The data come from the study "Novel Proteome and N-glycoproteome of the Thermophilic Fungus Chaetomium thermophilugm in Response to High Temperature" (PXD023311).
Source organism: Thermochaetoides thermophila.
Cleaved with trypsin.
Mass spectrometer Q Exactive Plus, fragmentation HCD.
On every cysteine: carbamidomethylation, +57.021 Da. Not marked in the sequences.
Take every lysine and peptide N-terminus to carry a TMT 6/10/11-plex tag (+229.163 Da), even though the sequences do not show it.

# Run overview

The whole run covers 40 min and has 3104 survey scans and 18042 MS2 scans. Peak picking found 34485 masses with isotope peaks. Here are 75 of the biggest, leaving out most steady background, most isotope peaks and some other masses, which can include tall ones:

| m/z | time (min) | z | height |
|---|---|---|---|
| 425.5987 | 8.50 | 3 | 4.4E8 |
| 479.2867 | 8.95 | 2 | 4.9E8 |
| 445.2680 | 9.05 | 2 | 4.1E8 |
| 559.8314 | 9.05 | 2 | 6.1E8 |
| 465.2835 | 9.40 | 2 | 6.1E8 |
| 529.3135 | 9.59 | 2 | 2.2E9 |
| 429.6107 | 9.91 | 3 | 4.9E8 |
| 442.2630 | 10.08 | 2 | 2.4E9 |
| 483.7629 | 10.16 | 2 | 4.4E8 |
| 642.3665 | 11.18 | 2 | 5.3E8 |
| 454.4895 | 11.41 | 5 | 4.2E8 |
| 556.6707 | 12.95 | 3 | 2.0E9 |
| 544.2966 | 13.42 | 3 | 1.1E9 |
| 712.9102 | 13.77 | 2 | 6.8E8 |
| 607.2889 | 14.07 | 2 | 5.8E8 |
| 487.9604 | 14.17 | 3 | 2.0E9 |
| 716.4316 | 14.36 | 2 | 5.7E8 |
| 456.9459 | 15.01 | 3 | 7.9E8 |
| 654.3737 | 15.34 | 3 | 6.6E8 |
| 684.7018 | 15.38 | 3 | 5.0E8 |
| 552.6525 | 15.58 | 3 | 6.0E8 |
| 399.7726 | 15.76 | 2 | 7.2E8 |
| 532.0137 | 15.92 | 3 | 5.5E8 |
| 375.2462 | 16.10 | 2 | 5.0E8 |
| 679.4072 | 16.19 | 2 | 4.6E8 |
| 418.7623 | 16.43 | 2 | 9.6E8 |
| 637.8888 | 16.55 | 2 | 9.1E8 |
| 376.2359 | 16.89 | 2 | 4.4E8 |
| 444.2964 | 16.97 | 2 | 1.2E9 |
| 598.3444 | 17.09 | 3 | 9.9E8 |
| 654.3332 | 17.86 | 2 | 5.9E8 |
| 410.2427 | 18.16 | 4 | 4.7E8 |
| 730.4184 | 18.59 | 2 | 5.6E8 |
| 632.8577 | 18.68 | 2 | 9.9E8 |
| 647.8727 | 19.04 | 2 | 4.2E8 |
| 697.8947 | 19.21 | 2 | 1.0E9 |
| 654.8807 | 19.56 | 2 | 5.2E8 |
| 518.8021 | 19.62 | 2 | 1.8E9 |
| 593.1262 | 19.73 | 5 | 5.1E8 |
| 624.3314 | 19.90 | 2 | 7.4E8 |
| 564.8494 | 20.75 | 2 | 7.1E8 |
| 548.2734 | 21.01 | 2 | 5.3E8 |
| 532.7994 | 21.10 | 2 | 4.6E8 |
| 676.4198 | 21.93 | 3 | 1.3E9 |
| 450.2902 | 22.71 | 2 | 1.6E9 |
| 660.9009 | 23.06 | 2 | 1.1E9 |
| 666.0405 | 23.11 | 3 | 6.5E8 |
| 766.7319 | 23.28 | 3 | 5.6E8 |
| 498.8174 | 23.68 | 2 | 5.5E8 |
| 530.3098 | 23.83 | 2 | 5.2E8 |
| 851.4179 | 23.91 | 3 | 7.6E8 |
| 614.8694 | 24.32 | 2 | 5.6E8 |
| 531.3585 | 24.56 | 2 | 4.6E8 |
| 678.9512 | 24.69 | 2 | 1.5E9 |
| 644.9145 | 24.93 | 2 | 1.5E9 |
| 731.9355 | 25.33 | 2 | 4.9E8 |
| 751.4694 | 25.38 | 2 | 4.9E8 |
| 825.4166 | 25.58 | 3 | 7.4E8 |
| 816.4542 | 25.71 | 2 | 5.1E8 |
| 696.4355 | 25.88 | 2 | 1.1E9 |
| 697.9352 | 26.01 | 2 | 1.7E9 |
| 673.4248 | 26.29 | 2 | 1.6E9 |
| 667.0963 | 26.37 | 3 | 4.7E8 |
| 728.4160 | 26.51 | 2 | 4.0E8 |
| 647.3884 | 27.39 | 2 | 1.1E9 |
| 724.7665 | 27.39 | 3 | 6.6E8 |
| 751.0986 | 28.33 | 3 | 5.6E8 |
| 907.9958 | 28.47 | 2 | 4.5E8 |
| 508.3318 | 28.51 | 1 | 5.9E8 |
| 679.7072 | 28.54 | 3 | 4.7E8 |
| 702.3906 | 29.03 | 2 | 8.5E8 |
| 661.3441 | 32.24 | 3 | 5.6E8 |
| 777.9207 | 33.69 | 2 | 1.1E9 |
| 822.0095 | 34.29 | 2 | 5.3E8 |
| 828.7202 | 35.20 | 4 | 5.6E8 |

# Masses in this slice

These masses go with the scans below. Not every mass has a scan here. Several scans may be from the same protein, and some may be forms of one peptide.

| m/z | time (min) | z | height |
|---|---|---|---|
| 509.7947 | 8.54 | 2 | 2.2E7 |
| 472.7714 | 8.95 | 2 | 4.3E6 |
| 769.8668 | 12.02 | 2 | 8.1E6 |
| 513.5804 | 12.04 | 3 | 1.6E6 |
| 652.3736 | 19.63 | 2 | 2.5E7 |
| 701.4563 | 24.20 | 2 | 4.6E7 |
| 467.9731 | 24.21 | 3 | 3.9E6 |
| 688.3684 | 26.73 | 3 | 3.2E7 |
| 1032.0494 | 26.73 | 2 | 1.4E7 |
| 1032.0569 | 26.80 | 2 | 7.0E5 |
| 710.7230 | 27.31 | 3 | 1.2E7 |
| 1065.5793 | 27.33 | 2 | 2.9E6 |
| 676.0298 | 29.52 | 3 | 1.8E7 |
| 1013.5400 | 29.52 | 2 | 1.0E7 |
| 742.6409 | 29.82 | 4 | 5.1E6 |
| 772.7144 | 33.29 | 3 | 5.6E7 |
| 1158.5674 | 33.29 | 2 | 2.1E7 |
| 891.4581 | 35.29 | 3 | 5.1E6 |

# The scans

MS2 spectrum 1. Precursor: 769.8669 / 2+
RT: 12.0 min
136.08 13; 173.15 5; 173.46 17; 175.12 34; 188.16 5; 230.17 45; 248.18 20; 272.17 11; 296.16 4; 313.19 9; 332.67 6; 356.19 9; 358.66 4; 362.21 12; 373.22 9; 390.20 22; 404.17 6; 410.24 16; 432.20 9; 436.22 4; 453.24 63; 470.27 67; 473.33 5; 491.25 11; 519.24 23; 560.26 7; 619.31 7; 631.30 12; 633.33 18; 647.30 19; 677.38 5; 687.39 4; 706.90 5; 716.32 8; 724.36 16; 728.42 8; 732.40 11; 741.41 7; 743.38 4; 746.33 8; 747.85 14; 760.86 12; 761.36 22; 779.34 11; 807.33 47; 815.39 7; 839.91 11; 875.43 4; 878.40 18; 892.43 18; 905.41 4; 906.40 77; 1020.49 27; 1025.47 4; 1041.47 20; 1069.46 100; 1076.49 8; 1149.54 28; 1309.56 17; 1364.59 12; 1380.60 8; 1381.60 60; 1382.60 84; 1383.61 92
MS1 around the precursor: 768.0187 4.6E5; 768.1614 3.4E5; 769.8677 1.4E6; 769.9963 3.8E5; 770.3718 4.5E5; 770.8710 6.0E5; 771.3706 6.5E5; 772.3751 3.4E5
Best match: CEQCVYPPTR - 0.99
Peak annotations:
136.08	Y immonium
175.12	y1
230.17	whole tag
296.16	internal PPT
356.19	y3-NH3
362.21	a1
373.22	y3
390.20	b1
453.24	y4-NH3
470.27	y4
491.25	a2
519.24	b2
619.31	a3
633.33	y5
647.30	b3
732.40	y6
760.86	precursor-H2O^2
761.36	precursor-NH3^2
779.34	a4
807.33	b4
878.40	a5
892.43	y7
906.40	b5
1020.49	y8
1041.47	a6
1069.46	b6
1149.54	y9

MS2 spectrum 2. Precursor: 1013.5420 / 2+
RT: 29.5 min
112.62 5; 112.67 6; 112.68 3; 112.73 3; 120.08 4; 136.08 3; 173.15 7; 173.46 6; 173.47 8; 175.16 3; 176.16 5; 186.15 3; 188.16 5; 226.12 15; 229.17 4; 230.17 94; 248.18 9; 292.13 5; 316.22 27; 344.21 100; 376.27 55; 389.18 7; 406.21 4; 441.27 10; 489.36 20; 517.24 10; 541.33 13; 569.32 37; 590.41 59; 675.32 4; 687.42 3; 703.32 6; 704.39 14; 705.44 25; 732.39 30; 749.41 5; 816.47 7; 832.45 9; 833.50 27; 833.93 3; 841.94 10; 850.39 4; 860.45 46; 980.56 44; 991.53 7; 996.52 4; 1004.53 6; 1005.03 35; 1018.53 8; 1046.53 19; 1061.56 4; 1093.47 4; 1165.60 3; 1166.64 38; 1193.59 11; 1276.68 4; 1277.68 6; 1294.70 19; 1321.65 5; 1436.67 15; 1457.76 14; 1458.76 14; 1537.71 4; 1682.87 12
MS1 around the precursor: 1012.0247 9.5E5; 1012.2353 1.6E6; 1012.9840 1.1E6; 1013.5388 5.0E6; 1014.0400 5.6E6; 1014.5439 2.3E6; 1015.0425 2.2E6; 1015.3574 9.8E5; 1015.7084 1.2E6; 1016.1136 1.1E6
Best match: NPQYQWFQDTLK - 0.99
Peak annotations:
120.08	F immonium
136.08	Y immonium
226.12	internal PQ
230.17	whole tag
292.13	internal QY
316.22	a1
344.21	b1
376.27	y1
389.18	internal PQY
441.27	b2
489.36	y2
517.24	internal PQYQ
541.33	a3
569.32	b3
590.41	y3
687.42	y4-H2O
703.32	internal PQYQW
704.39	a4
705.44	y4
732.39	b4
832.45	a5
833.50	y5
841.94	y11^2
850.39	internal PQYQWF
860.45	b5
980.56	y6
1004.53	precursor-H2O^2
1005.03	precursor-NH3^2
1018.53	a6
1046.53	b6
1165.60	a7
1166.64	y7
1193.59	b7
1276.68	y8-H2O
1277.68	y8-H2O+i
1294.70	y8
1321.65	b8
1436.67	b9
1457.76	y9
1458.76	y9+i
1537.71	b10
1682.87	y11

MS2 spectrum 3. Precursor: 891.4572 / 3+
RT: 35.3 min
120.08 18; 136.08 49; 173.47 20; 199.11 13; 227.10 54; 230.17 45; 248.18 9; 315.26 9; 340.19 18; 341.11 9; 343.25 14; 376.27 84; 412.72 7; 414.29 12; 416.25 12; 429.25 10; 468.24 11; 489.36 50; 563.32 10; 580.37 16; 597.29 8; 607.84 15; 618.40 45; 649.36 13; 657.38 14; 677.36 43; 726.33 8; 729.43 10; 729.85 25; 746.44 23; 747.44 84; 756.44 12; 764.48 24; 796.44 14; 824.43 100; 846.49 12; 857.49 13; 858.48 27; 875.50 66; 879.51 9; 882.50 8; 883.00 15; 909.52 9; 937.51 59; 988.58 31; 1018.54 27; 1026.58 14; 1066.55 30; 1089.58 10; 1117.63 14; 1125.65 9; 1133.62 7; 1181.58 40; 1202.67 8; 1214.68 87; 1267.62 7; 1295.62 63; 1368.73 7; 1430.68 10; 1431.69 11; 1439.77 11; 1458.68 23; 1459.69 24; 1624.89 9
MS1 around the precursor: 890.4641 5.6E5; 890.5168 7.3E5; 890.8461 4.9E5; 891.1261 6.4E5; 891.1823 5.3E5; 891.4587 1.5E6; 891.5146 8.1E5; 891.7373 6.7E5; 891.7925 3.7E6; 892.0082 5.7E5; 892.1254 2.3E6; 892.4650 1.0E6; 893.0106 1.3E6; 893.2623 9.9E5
Best match: WFNFIEDNYPEIQEEIK - 0.99
Peak annotations:
120.08	F immonium
136.08	Y immonium
199.11	internal PE-CO
227.10	internal PE
230.17	whole tag
340.19	internal PEI
376.27	y1
416.25	b1
429.25	y5-H2O^2
468.24	internal PEIQ
489.36	y2
563.32	b2
597.29	internal PEIQE
607.84	y8^2
618.40	y3
649.36	a3
677.36	b3
726.33	internal PEIQEE
729.43	y4-H2O
747.44	y4
796.44	a4
824.43	b4
857.49	y5-H2O
858.48	y5-NH3
875.50	y5
909.52	a5
937.51	b5
988.58	y6
1066.55	b6
1117.63	y7
1181.58	b7
1214.68	y8
1295.62	b8
1458.68	b9
1459.69	b9+i
Apparently also in the isolation window: IANEVFDALGFK, 2+, precursor 891.51. Ions: b2 414.29, y3 580.37, b4 657.38, b5 756.44, y5 764.48, y6 879.51, b7 1018.54, y7 1026.58, b8 1089.58, y8 1125.65, b9 1202.67, y10 1368.73, y11 1439.77

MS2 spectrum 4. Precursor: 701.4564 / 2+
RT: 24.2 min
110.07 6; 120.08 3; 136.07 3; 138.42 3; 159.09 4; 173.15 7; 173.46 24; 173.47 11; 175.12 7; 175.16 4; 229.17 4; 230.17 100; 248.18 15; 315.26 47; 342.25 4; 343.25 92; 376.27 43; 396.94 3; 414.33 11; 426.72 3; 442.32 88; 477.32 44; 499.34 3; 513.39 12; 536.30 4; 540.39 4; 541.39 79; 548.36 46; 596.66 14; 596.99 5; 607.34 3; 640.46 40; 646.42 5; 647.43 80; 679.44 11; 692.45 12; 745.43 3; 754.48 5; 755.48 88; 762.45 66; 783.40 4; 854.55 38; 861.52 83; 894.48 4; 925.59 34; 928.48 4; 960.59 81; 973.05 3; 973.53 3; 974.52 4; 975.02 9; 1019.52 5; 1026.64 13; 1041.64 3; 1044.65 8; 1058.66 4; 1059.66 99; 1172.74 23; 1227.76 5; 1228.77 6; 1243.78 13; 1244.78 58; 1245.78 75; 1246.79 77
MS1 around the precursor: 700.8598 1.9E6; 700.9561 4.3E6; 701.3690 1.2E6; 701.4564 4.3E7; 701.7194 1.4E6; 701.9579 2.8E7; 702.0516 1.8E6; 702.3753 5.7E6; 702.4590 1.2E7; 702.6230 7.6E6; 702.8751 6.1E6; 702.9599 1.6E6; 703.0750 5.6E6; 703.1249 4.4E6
Best match: IVVVDVATK - 0.99
Peak annotations:
230.17	whole tag
315.26	a1
343.25	b1
376.27	y1
414.33	a2
442.32	b2
477.32	y2
513.39	a3
541.39	b3
548.36	y3
640.46	b4
647.43	y4
692.45	precursor-H2O^2
745.43	y5-NH3
755.48	b5
762.45	y5
854.55	b6
861.52	y6
925.59	b7
960.59	y7
1026.64	b8
1041.64	y8-H2O
1059.66	y8

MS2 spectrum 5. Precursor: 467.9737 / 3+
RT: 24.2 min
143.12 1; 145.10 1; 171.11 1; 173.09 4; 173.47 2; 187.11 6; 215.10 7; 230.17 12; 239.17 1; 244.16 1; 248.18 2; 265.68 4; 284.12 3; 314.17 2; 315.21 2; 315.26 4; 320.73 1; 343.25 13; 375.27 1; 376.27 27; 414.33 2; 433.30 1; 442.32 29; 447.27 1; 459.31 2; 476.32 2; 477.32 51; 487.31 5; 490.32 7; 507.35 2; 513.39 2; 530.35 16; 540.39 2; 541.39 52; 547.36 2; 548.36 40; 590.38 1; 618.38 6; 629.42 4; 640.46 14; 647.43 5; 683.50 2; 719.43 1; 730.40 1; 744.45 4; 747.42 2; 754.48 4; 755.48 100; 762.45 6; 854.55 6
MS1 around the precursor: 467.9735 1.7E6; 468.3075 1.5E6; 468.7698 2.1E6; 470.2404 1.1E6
The same neutral mass as scan 4, in a different charge state and at about the same time. Recurring here: scan 4's b4, b5, b6, y1, y2, y3, y4 and y5.
Best match: IVVVDVATK - 0.99
Peak annotations:
143.12	internal VA-CO
145.10	internal AT-CO
171.11	internal VA
173.09	internal AT
187.11	internal VD-CO
215.10	internal VD
230.17	whole tag
239.17	y2^2
265.68	y3-H2O^2
314.17	internal VVD
315.21	y4-H2O^2
315.26	a1
343.25	b1
376.27	y1
414.33	a2
442.32	b2
459.31	y2-H2O
477.32	y2
513.39	a3
530.35	y3-H2O
541.39	b3
548.36	y3
629.42	y4-H2O
640.46	b4
647.43	y4
744.45	y5-H2O
755.48	b5
762.45	y5
854.55	b6

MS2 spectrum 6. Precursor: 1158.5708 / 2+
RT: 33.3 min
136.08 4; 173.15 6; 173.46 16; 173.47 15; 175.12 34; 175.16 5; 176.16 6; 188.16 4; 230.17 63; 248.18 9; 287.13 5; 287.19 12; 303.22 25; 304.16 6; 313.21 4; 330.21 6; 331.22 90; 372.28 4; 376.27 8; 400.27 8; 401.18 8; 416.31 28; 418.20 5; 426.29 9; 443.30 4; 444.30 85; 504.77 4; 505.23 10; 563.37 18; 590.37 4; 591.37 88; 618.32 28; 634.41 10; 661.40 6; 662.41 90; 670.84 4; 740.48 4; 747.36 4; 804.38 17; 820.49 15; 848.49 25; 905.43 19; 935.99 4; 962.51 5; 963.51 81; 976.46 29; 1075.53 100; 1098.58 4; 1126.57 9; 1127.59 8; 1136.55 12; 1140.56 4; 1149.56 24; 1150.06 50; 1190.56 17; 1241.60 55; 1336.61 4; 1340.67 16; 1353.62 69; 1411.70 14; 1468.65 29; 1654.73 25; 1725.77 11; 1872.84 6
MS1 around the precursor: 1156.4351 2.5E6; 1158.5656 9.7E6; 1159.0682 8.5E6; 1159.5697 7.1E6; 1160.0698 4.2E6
Best match: TIFAWDYDVATGELSNER - 0.99
Peak annotations:
136.08	Y immonium
175.12	y1
230.17	whole tag
287.13	y2-NH3
303.22	a1
304.16	y2
331.22	b1
401.18	y3-NH3
416.31	a2
418.20	y3
426.29	b2-H2O
444.30	b2
505.23	y4
563.37	a3
591.37	b3
618.32	y5
634.41	a4
662.41	b4
747.36	y6
804.38	y7
820.49	a5
848.49	b5
905.43	y8
963.51	b6
976.46	y9
1075.53	y10
1098.58	a7
1126.57	b7
1149.56	precursor-H2O^2
1150.06	precursor-NH3^2
1190.56	y11
1241.60	b8
1336.61	y12-NH3
1340.67	b9
1353.62	y12
1411.70	b10
1468.65	y13
1654.73	y14
1725.77	y15
1872.84	y16

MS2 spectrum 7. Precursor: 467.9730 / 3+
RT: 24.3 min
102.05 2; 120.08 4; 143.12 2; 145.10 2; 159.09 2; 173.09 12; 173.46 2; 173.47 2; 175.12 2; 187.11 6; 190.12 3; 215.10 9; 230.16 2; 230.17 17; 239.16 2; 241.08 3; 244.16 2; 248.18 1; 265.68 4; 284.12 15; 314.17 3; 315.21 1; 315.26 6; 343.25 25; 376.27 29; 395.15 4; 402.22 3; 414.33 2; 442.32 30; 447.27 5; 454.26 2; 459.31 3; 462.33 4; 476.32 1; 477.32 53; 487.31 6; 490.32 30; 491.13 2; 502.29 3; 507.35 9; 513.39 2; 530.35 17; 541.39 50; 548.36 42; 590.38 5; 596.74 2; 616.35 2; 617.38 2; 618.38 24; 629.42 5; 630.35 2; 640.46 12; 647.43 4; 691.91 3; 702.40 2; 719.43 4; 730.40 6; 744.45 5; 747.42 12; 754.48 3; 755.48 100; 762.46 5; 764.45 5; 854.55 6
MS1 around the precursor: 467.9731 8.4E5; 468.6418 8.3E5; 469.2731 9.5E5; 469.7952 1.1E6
The same neutral mass as scan 4, in a different charge state and at about the same time. The peaks in common include scan 4's b4, b5, b6, y1, y2, y3, y4 and y5.
Best match: IVVVDVATK - 0.99
Peak annotations:
145.10	internal AT-CO
173.09	internal AT
187.11	internal VD-CO
215.10	internal VD
230.16	y2-H2O^2
230.17	whole tag
239.16	y2^2
265.68	y3-H2O^2
314.17	internal VVD
315.21	y4-H2O^2
315.26	a1
343.25	b1
376.27	y1
414.33	a2
442.32	b2
459.31	y2-H2O
477.32	y2
513.39	a3
530.35	y3-H2O
541.39	b3
548.36	y3
629.42	y4-H2O
640.46	b4
647.43	y4
744.45	y5-H2O
755.48	b5
762.46	y5
854.55	b6

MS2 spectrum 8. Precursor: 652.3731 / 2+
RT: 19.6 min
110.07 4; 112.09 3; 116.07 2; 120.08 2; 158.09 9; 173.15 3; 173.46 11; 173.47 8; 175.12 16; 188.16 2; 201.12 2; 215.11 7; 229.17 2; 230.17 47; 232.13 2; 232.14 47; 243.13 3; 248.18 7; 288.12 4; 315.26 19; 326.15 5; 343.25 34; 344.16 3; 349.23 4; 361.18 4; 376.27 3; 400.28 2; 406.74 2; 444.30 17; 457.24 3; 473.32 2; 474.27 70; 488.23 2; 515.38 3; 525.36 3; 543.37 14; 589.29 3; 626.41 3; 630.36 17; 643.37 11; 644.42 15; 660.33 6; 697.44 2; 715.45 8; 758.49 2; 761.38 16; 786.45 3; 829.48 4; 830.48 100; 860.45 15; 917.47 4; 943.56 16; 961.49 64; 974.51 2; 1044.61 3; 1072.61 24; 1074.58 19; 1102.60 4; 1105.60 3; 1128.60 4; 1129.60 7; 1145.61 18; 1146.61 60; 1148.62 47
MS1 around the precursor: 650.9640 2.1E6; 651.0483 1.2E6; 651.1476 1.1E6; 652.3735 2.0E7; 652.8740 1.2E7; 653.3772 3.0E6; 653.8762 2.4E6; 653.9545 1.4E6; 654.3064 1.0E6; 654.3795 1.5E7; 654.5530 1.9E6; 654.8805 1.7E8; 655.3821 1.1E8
Best match: ITVTADIEGR - 0.99
Peak annotations:
112.09	R-NH3 immonium
158.09	y1-NH3
175.12	y1
201.12	internal TV
215.11	y2-NH3
230.17	whole tag
232.14	y2
243.13	internal IE
288.12	internal TAD
315.26	a1
343.25	b1
344.16	y3-NH3
361.18	y3
444.30	b2
457.24	y4-NH3
474.27	y4
515.38	a3
525.36	b3-H2O
543.37	b3
589.29	y5
626.41	b4-H2O
643.37	precursor-H2O^2
644.42	b4
660.33	y6
697.44	b5-H2O
715.45	b5
761.38	y7
830.48	b6
860.45	y8
943.56	b7
961.49	y9
1044.61	a8
1072.61	b8

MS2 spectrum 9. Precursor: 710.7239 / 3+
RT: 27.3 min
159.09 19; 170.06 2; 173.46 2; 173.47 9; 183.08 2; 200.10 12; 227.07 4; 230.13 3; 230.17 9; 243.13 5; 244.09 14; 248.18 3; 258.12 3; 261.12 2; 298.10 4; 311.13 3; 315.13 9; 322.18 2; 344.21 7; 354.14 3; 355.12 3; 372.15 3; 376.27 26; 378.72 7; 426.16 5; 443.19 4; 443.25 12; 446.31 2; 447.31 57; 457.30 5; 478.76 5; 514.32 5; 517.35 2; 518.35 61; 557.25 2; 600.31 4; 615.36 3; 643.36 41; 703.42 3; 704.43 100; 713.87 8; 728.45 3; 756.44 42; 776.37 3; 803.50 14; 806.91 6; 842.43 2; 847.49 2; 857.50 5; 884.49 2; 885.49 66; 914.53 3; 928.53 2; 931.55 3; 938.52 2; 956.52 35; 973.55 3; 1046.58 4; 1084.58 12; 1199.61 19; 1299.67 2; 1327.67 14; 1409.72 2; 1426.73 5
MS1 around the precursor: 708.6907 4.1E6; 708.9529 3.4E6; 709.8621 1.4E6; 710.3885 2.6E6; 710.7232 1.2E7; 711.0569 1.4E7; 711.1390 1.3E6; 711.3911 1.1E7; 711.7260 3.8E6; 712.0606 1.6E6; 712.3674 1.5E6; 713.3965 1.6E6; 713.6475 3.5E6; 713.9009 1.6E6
Best match: NLGELEAQDQVWAAK - 0.99
Peak annotations:
159.09	W immonium
200.10	internal AQ
230.13	internal WA-CO
230.17	whole tag
243.13	internal EL
244.09	internal QD
258.12	internal WA
315.13	internal AQD
344.21	y4-NH3^2
372.15	internal QDQ
376.27	y1
443.19	internal AQDQ
447.31	y2
457.30	b2
514.32	b3
518.35	y3
615.36	a4
643.36	b4
704.43	y4
728.45	a5
756.44	b5
803.50	y5
857.50	a6
885.49	b6
914.53	y6-NH3
928.53	a7
931.55	y6
938.52	b7-H2O
956.52	b7
1046.58	y7
1084.58	b8
1199.61	b9
1299.67	a10
1327.67	b10
1409.72	b11-NH3
1426.73	b11

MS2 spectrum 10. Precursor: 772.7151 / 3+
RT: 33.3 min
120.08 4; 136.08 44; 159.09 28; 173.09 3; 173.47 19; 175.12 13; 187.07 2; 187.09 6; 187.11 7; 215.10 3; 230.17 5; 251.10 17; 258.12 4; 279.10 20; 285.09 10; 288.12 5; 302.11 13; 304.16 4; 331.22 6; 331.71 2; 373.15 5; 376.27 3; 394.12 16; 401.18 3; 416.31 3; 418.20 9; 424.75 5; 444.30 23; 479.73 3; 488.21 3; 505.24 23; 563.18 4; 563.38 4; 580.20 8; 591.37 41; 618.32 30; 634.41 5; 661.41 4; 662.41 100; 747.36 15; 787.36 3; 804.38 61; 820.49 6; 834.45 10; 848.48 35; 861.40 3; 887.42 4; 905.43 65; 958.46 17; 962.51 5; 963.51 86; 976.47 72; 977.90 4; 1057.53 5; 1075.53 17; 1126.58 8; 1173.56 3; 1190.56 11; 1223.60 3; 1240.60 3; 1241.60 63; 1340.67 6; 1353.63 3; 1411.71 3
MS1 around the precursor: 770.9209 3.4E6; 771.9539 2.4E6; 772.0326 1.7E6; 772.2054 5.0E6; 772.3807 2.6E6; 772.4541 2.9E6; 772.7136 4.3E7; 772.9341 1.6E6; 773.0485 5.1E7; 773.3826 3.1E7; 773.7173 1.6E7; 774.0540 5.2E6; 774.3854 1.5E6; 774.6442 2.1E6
The same neutral mass as scan 6, at another charge and at about the same time. The peaks in common include that scan's y5, y6, y7, y8, y9, y10, y11 and y12.
Best match: TIFAWDYDVATGELSNER - 0.99
Peak annotations:
120.08	F immonium
136.08	Y immonium
159.09	W immonium
173.09	internal AT
175.12	y1
187.07	internal GE
187.11	internal DV-CO
215.10	internal DV
230.17	whole tag
251.10	internal DY-CO
258.12	internal AW
279.10	internal DY
288.12	internal TGE
302.11	internal WD
304.16	y2
331.22	b1
373.15	internal AWD
394.12	internal DYD
401.18	y3-NH3
416.31	a2
418.20	y3
444.30	b2
479.73	y9-H2O^2
488.21	y4-NH3
505.24	y4
563.38	a3
580.20	internal WDYD
591.37	b3
618.32	y5
634.41	a4
662.41	b4
747.36	y6
787.36	y7-NH3
804.38	y7
820.49	a5
848.48	b5
887.42	y8-H2O
905.43	y8
958.46	y9-H2O
963.51	b6
976.47	y9
1057.53	y10-H2O
1075.53	y10
1126.58	b7
1190.56	y11
1223.60	b8-H2O
1241.60	b8
1340.67	b9
1353.63	y12
1411.71	b10

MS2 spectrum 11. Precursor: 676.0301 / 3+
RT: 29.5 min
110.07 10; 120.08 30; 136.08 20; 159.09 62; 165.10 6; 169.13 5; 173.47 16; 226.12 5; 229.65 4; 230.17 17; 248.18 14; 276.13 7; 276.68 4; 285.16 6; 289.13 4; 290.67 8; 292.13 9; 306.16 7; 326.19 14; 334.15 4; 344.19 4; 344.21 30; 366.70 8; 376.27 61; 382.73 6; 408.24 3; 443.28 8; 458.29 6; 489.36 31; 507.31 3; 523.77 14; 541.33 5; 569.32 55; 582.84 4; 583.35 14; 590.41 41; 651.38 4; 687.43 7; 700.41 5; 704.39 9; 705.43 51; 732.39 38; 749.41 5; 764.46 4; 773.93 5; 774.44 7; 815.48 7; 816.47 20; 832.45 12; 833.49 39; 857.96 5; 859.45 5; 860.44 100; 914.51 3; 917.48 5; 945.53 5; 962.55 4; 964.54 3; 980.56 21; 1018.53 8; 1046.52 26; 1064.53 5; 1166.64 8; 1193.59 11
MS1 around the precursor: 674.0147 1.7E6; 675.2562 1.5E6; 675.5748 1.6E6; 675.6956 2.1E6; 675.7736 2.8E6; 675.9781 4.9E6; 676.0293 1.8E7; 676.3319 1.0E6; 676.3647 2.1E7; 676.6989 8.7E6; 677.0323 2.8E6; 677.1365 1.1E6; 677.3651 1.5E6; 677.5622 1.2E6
The same neutral mass as scan 2, at another charge and at about the same time. Shared peaks include that scan's b7, y1, y2, y3, y4, y5, y6 and y7.
Best match: NPQYQWFQDTLK - 0.99
Peak annotations:
120.08	F immonium
136.08	Y immonium
159.09	W immonium
226.12	internal PQ
230.17	whole tag
276.13	internal FQ
292.13	internal QY
306.16	internal WF-CO
334.15	internal WF
344.21	b1
376.27	y1
408.24	y5-H2O^2
489.36	y2
541.33	a3
569.32	b3
590.41	y3
687.43	y4-H2O
704.39	a4
705.43	y4
732.39	b4
815.48	y5-H2O
816.47	y5-NH3
832.45	a5
833.49	y5
860.44	b5
962.55	y6-H2O
980.56	y6
1018.53	a6
1046.52	b6
1166.64	y7
1193.59	b7

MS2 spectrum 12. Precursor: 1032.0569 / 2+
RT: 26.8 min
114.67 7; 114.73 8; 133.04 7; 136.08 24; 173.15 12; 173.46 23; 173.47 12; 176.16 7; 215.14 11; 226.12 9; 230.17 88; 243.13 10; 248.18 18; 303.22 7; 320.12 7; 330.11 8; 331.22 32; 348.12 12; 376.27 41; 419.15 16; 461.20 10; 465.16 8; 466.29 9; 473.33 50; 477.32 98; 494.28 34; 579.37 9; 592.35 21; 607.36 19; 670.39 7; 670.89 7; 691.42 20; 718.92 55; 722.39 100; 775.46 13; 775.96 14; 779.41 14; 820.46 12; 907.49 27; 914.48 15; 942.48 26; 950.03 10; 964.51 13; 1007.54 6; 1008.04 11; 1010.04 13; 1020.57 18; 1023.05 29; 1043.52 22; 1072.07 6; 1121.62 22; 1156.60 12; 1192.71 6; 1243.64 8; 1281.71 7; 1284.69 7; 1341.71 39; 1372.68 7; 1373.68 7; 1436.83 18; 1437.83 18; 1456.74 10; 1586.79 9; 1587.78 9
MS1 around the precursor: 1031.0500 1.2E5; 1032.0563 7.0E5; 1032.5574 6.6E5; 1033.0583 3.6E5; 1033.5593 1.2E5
Best match: TYLDGYTLSEVDTK - 0.90
Peak annotations:
136.08	Y immonium
215.14	internal TL
230.17	whole tag
303.22	a1
331.22	b1
376.27	y1
466.29	a2
477.32	y2
494.28	b2
579.37	a3
592.35	y3
607.36	b3
691.42	y4
722.39	b4
779.41	b5
820.46	y5
907.49	y6
914.48	a6
942.48	b6
1020.57	y7
1023.05	precursor-H2O^2
1043.52	b7
1121.62	y8
1156.60	b8
1243.64	b9
1284.69	y9
1341.71	y10
1372.68	b10
1373.68	b10+i
1456.74	y11
1586.79	b12
1587.78	b12+i

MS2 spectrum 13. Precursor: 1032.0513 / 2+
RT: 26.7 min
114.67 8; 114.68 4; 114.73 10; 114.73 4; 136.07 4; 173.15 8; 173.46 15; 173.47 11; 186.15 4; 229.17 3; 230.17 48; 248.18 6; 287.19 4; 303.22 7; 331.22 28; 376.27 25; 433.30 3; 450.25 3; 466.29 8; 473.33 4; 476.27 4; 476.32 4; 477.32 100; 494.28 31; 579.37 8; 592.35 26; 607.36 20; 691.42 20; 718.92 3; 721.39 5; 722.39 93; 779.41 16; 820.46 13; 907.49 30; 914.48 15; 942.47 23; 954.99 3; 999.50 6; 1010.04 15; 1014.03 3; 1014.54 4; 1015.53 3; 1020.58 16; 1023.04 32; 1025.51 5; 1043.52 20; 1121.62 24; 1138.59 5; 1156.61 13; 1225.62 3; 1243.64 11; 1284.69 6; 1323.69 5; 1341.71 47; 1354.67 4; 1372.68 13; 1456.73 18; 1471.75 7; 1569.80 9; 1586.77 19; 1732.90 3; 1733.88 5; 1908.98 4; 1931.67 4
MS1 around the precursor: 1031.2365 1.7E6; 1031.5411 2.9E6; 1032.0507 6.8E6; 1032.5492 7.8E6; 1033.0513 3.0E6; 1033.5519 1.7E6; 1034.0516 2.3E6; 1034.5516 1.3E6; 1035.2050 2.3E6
The same precursor as scan 12 and at about the same time. Recurring here: scan 12's y4, y5, y6, y7, y8, y9, y10 and y11.
Best match: TYLDGYTLSEVDTK - 0.99
Peak annotations:
136.07	Y immonium
230.17	whole tag
303.22	a1
331.22	b1
376.27	y1
466.29	a2
476.27	b2-H2O
477.32	y2
494.28	b2
579.37	a3
592.35	y3
607.36	b3
691.42	y4
722.39	b4
779.41	b5
820.46	y5
907.49	y6
914.48	a6
942.47	b6
1015.53	a7
1020.58	y7
1023.04	precursor-H2O^2
1025.51	b7-H2O
1043.52	b7
1121.62	y8
1138.59	b8-H2O
1156.61	b8
1225.62	b9-H2O
1243.64	b9
1284.69	y9
1323.69	y10-H2O
1341.71	y10
1354.67	b10-H2O
1372.68	b10
1456.73	y11
1471.75	b11
1569.80	y12
1586.77	b12

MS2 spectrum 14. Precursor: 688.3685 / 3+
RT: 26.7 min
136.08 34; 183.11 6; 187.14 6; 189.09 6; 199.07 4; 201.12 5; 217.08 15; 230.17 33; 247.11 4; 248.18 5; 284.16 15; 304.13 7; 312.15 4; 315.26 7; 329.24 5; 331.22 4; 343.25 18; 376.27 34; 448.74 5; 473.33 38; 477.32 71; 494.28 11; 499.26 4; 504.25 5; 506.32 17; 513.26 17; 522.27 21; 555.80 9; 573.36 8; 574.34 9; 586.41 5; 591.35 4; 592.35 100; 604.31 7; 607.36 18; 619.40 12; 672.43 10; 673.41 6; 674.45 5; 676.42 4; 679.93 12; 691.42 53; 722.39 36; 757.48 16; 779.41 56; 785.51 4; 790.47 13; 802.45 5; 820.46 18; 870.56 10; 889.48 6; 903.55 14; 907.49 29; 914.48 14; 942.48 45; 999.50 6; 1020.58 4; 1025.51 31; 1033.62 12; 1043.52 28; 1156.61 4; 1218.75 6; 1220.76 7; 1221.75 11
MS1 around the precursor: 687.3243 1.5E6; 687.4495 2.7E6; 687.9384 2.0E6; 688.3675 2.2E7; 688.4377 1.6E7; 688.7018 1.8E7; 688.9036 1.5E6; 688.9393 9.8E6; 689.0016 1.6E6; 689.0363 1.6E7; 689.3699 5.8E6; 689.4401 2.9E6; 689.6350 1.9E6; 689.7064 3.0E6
Same neutral mass as scan 13, in a different charge state and at about the same time. Recurring here: scan 13's b8, y1, y2, y3, y4, y5, y6 and y7.
Best match: TYLDGYTLSEVDTK - 0.99
Peak annotations:
136.08	Y immonium
183.11	internal LS-H2O
189.09	internal SE-CO
199.07	internal SE-H2O
201.12	internal LS
217.08	internal SE
230.17	whole tag
331.22	b1
376.27	y1
477.32	y2
494.28	b2
574.34	y3-H2O
592.35	y3
607.36	b3
673.41	y4-H2O
691.42	y4
722.39	b4
779.41	b5
802.45	y5-H2O
820.46	y5
889.48	y6-H2O
907.49	y6
914.48	a6
942.48	b6
1020.58	y7
1025.51	b7-H2O
1043.52	b7
1156.61	b8
Apparently also in the isolation window: LYLGNLPK, 2+, precursor 688.44. Ions: y2 473.33, b2 506.32, y3 586.41, b3 619.40, b4 676.42, y5 757.48, b5 790.47, y6 870.56, b6 903.55, y7 1033.62

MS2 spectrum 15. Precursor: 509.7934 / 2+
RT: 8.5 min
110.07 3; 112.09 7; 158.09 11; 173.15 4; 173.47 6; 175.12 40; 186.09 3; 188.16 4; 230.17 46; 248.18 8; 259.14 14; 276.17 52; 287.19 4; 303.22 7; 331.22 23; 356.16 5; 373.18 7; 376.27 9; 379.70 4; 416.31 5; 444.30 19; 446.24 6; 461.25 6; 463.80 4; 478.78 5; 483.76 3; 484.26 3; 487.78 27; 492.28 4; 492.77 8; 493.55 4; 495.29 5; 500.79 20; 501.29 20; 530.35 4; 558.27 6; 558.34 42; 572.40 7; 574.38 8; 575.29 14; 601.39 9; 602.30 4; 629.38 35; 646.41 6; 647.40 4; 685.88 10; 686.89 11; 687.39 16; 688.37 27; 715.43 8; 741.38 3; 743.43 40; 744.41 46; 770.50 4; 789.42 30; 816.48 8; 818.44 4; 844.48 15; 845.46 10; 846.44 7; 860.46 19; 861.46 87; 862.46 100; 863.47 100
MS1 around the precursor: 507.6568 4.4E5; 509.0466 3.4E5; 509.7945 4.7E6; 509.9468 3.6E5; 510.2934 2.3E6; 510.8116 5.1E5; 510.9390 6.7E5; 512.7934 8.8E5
Best match: TINANTR - 0.99
Peak annotations:
112.09	R-NH3 immonium
158.09	y1-NH3
175.12	y1
230.17	whole tag
259.14	y2-NH3
276.17	y2
303.22	a1
331.22	b1
373.18	y3-NH3
416.31	a2
444.30	b2
461.25	y4
500.79	precursor-H2O^2
501.29	precursor-NH3^2
530.35	a3
558.27	y5-NH3
558.34	b3
575.29	y5
601.39	a4
629.38	b4
688.37	y6
715.43	a5
743.43	b5
816.48	a6
844.48	b6

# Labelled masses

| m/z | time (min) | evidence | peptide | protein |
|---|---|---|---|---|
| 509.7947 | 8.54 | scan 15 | TINANTR | Probable dipeptidyl-aminopeptidase B (G0S3Y9) |
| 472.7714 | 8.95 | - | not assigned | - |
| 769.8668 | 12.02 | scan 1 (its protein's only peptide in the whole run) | CEQCVYPPTR | trimethyllysine dioxygenase (G0SGT3) (rests on one peptide) |
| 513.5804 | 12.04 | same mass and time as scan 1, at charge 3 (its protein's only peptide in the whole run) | CEQCVYPPTR | trimethyllysine dioxygenase (G0SGT3) (rests on one peptide) |
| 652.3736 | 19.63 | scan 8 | ITVTADIEGR | SMP-30/Gluconolactonase/LRE-like region domain-containing protein (G0S5C2) |
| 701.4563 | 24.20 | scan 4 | IVVVDVATK | Probable dipeptidyl-aminopeptidase B (G0S3Y9) |
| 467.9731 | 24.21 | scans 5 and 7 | IVVVDVATK | Probable dipeptidyl-aminopeptidase B (G0S3Y9) |
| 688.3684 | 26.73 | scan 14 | TYLDGYTLSEVDTK | glutamate--tRNA ligase (G0S5P0) |
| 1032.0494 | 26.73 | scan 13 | TYLDGYTLSEVDTK | glutamate--tRNA ligase (G0S5P0) |
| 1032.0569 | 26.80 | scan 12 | TYLDGYTLSEVDTK | glutamate--tRNA ligase (G0S5P0) |
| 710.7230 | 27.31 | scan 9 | NLGELEAQDQVWAAK | Probable dipeptidyl-aminopeptidase B (G0S3Y9) |
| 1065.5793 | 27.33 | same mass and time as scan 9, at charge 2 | NLGELEAQDQVWAAK | Probable dipeptidyl-aminopeptidase B (G0S3Y9) |
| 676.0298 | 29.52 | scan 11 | NPQYQWFQDTLK | glutamate--tRNA ligase (G0S5P0) |
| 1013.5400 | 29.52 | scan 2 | NPQYQWFQDTLK | glutamate--tRNA ligase (G0S5P0) |
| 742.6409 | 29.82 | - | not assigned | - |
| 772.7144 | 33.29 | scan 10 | TIFAWDYDVATGELSNER | SMP-30/Gluconolactonase/LRE-like region domain-containing protein (G0S5C2) |
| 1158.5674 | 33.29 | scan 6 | TIFAWDYDVATGELSNER | SMP-30/Gluconolactonase/LRE-like region domain-containing protein (G0S5C2) |
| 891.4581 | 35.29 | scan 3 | WFNFIEDNYPEIQEEIK | glutamate--tRNA ligase (G0S5P0) |

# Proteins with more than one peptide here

- Scans 2, 3, 11, 12, 13 and 14: 3 peptides of glutamate--tRNA ligase (CTHT_0024950, G0S5P0, Chaetomium thermophilum). These scans cover residues 35-48, 74-90 and 328-339 of its 637 residues.
- Scans 4, 5, 7, 9 and 15: 3 peptides of Probable dipeptidyl-aminopeptidase B (CTHT_0021920, G0S3Y9, Chaetomium thermophilum). These scans cover residues 317-325, 496-502 and 604-618 of its 796 residues.
- Scans 6, 8 and 10: 2 peptides of SMP-30/Gluconolactonase/LRE-like region domain-containing protein (CTHT_0024290, G0S5C2, Chaetomium thermophilum). These scans cover residues 67-76 and 187-204 of its 304 residues.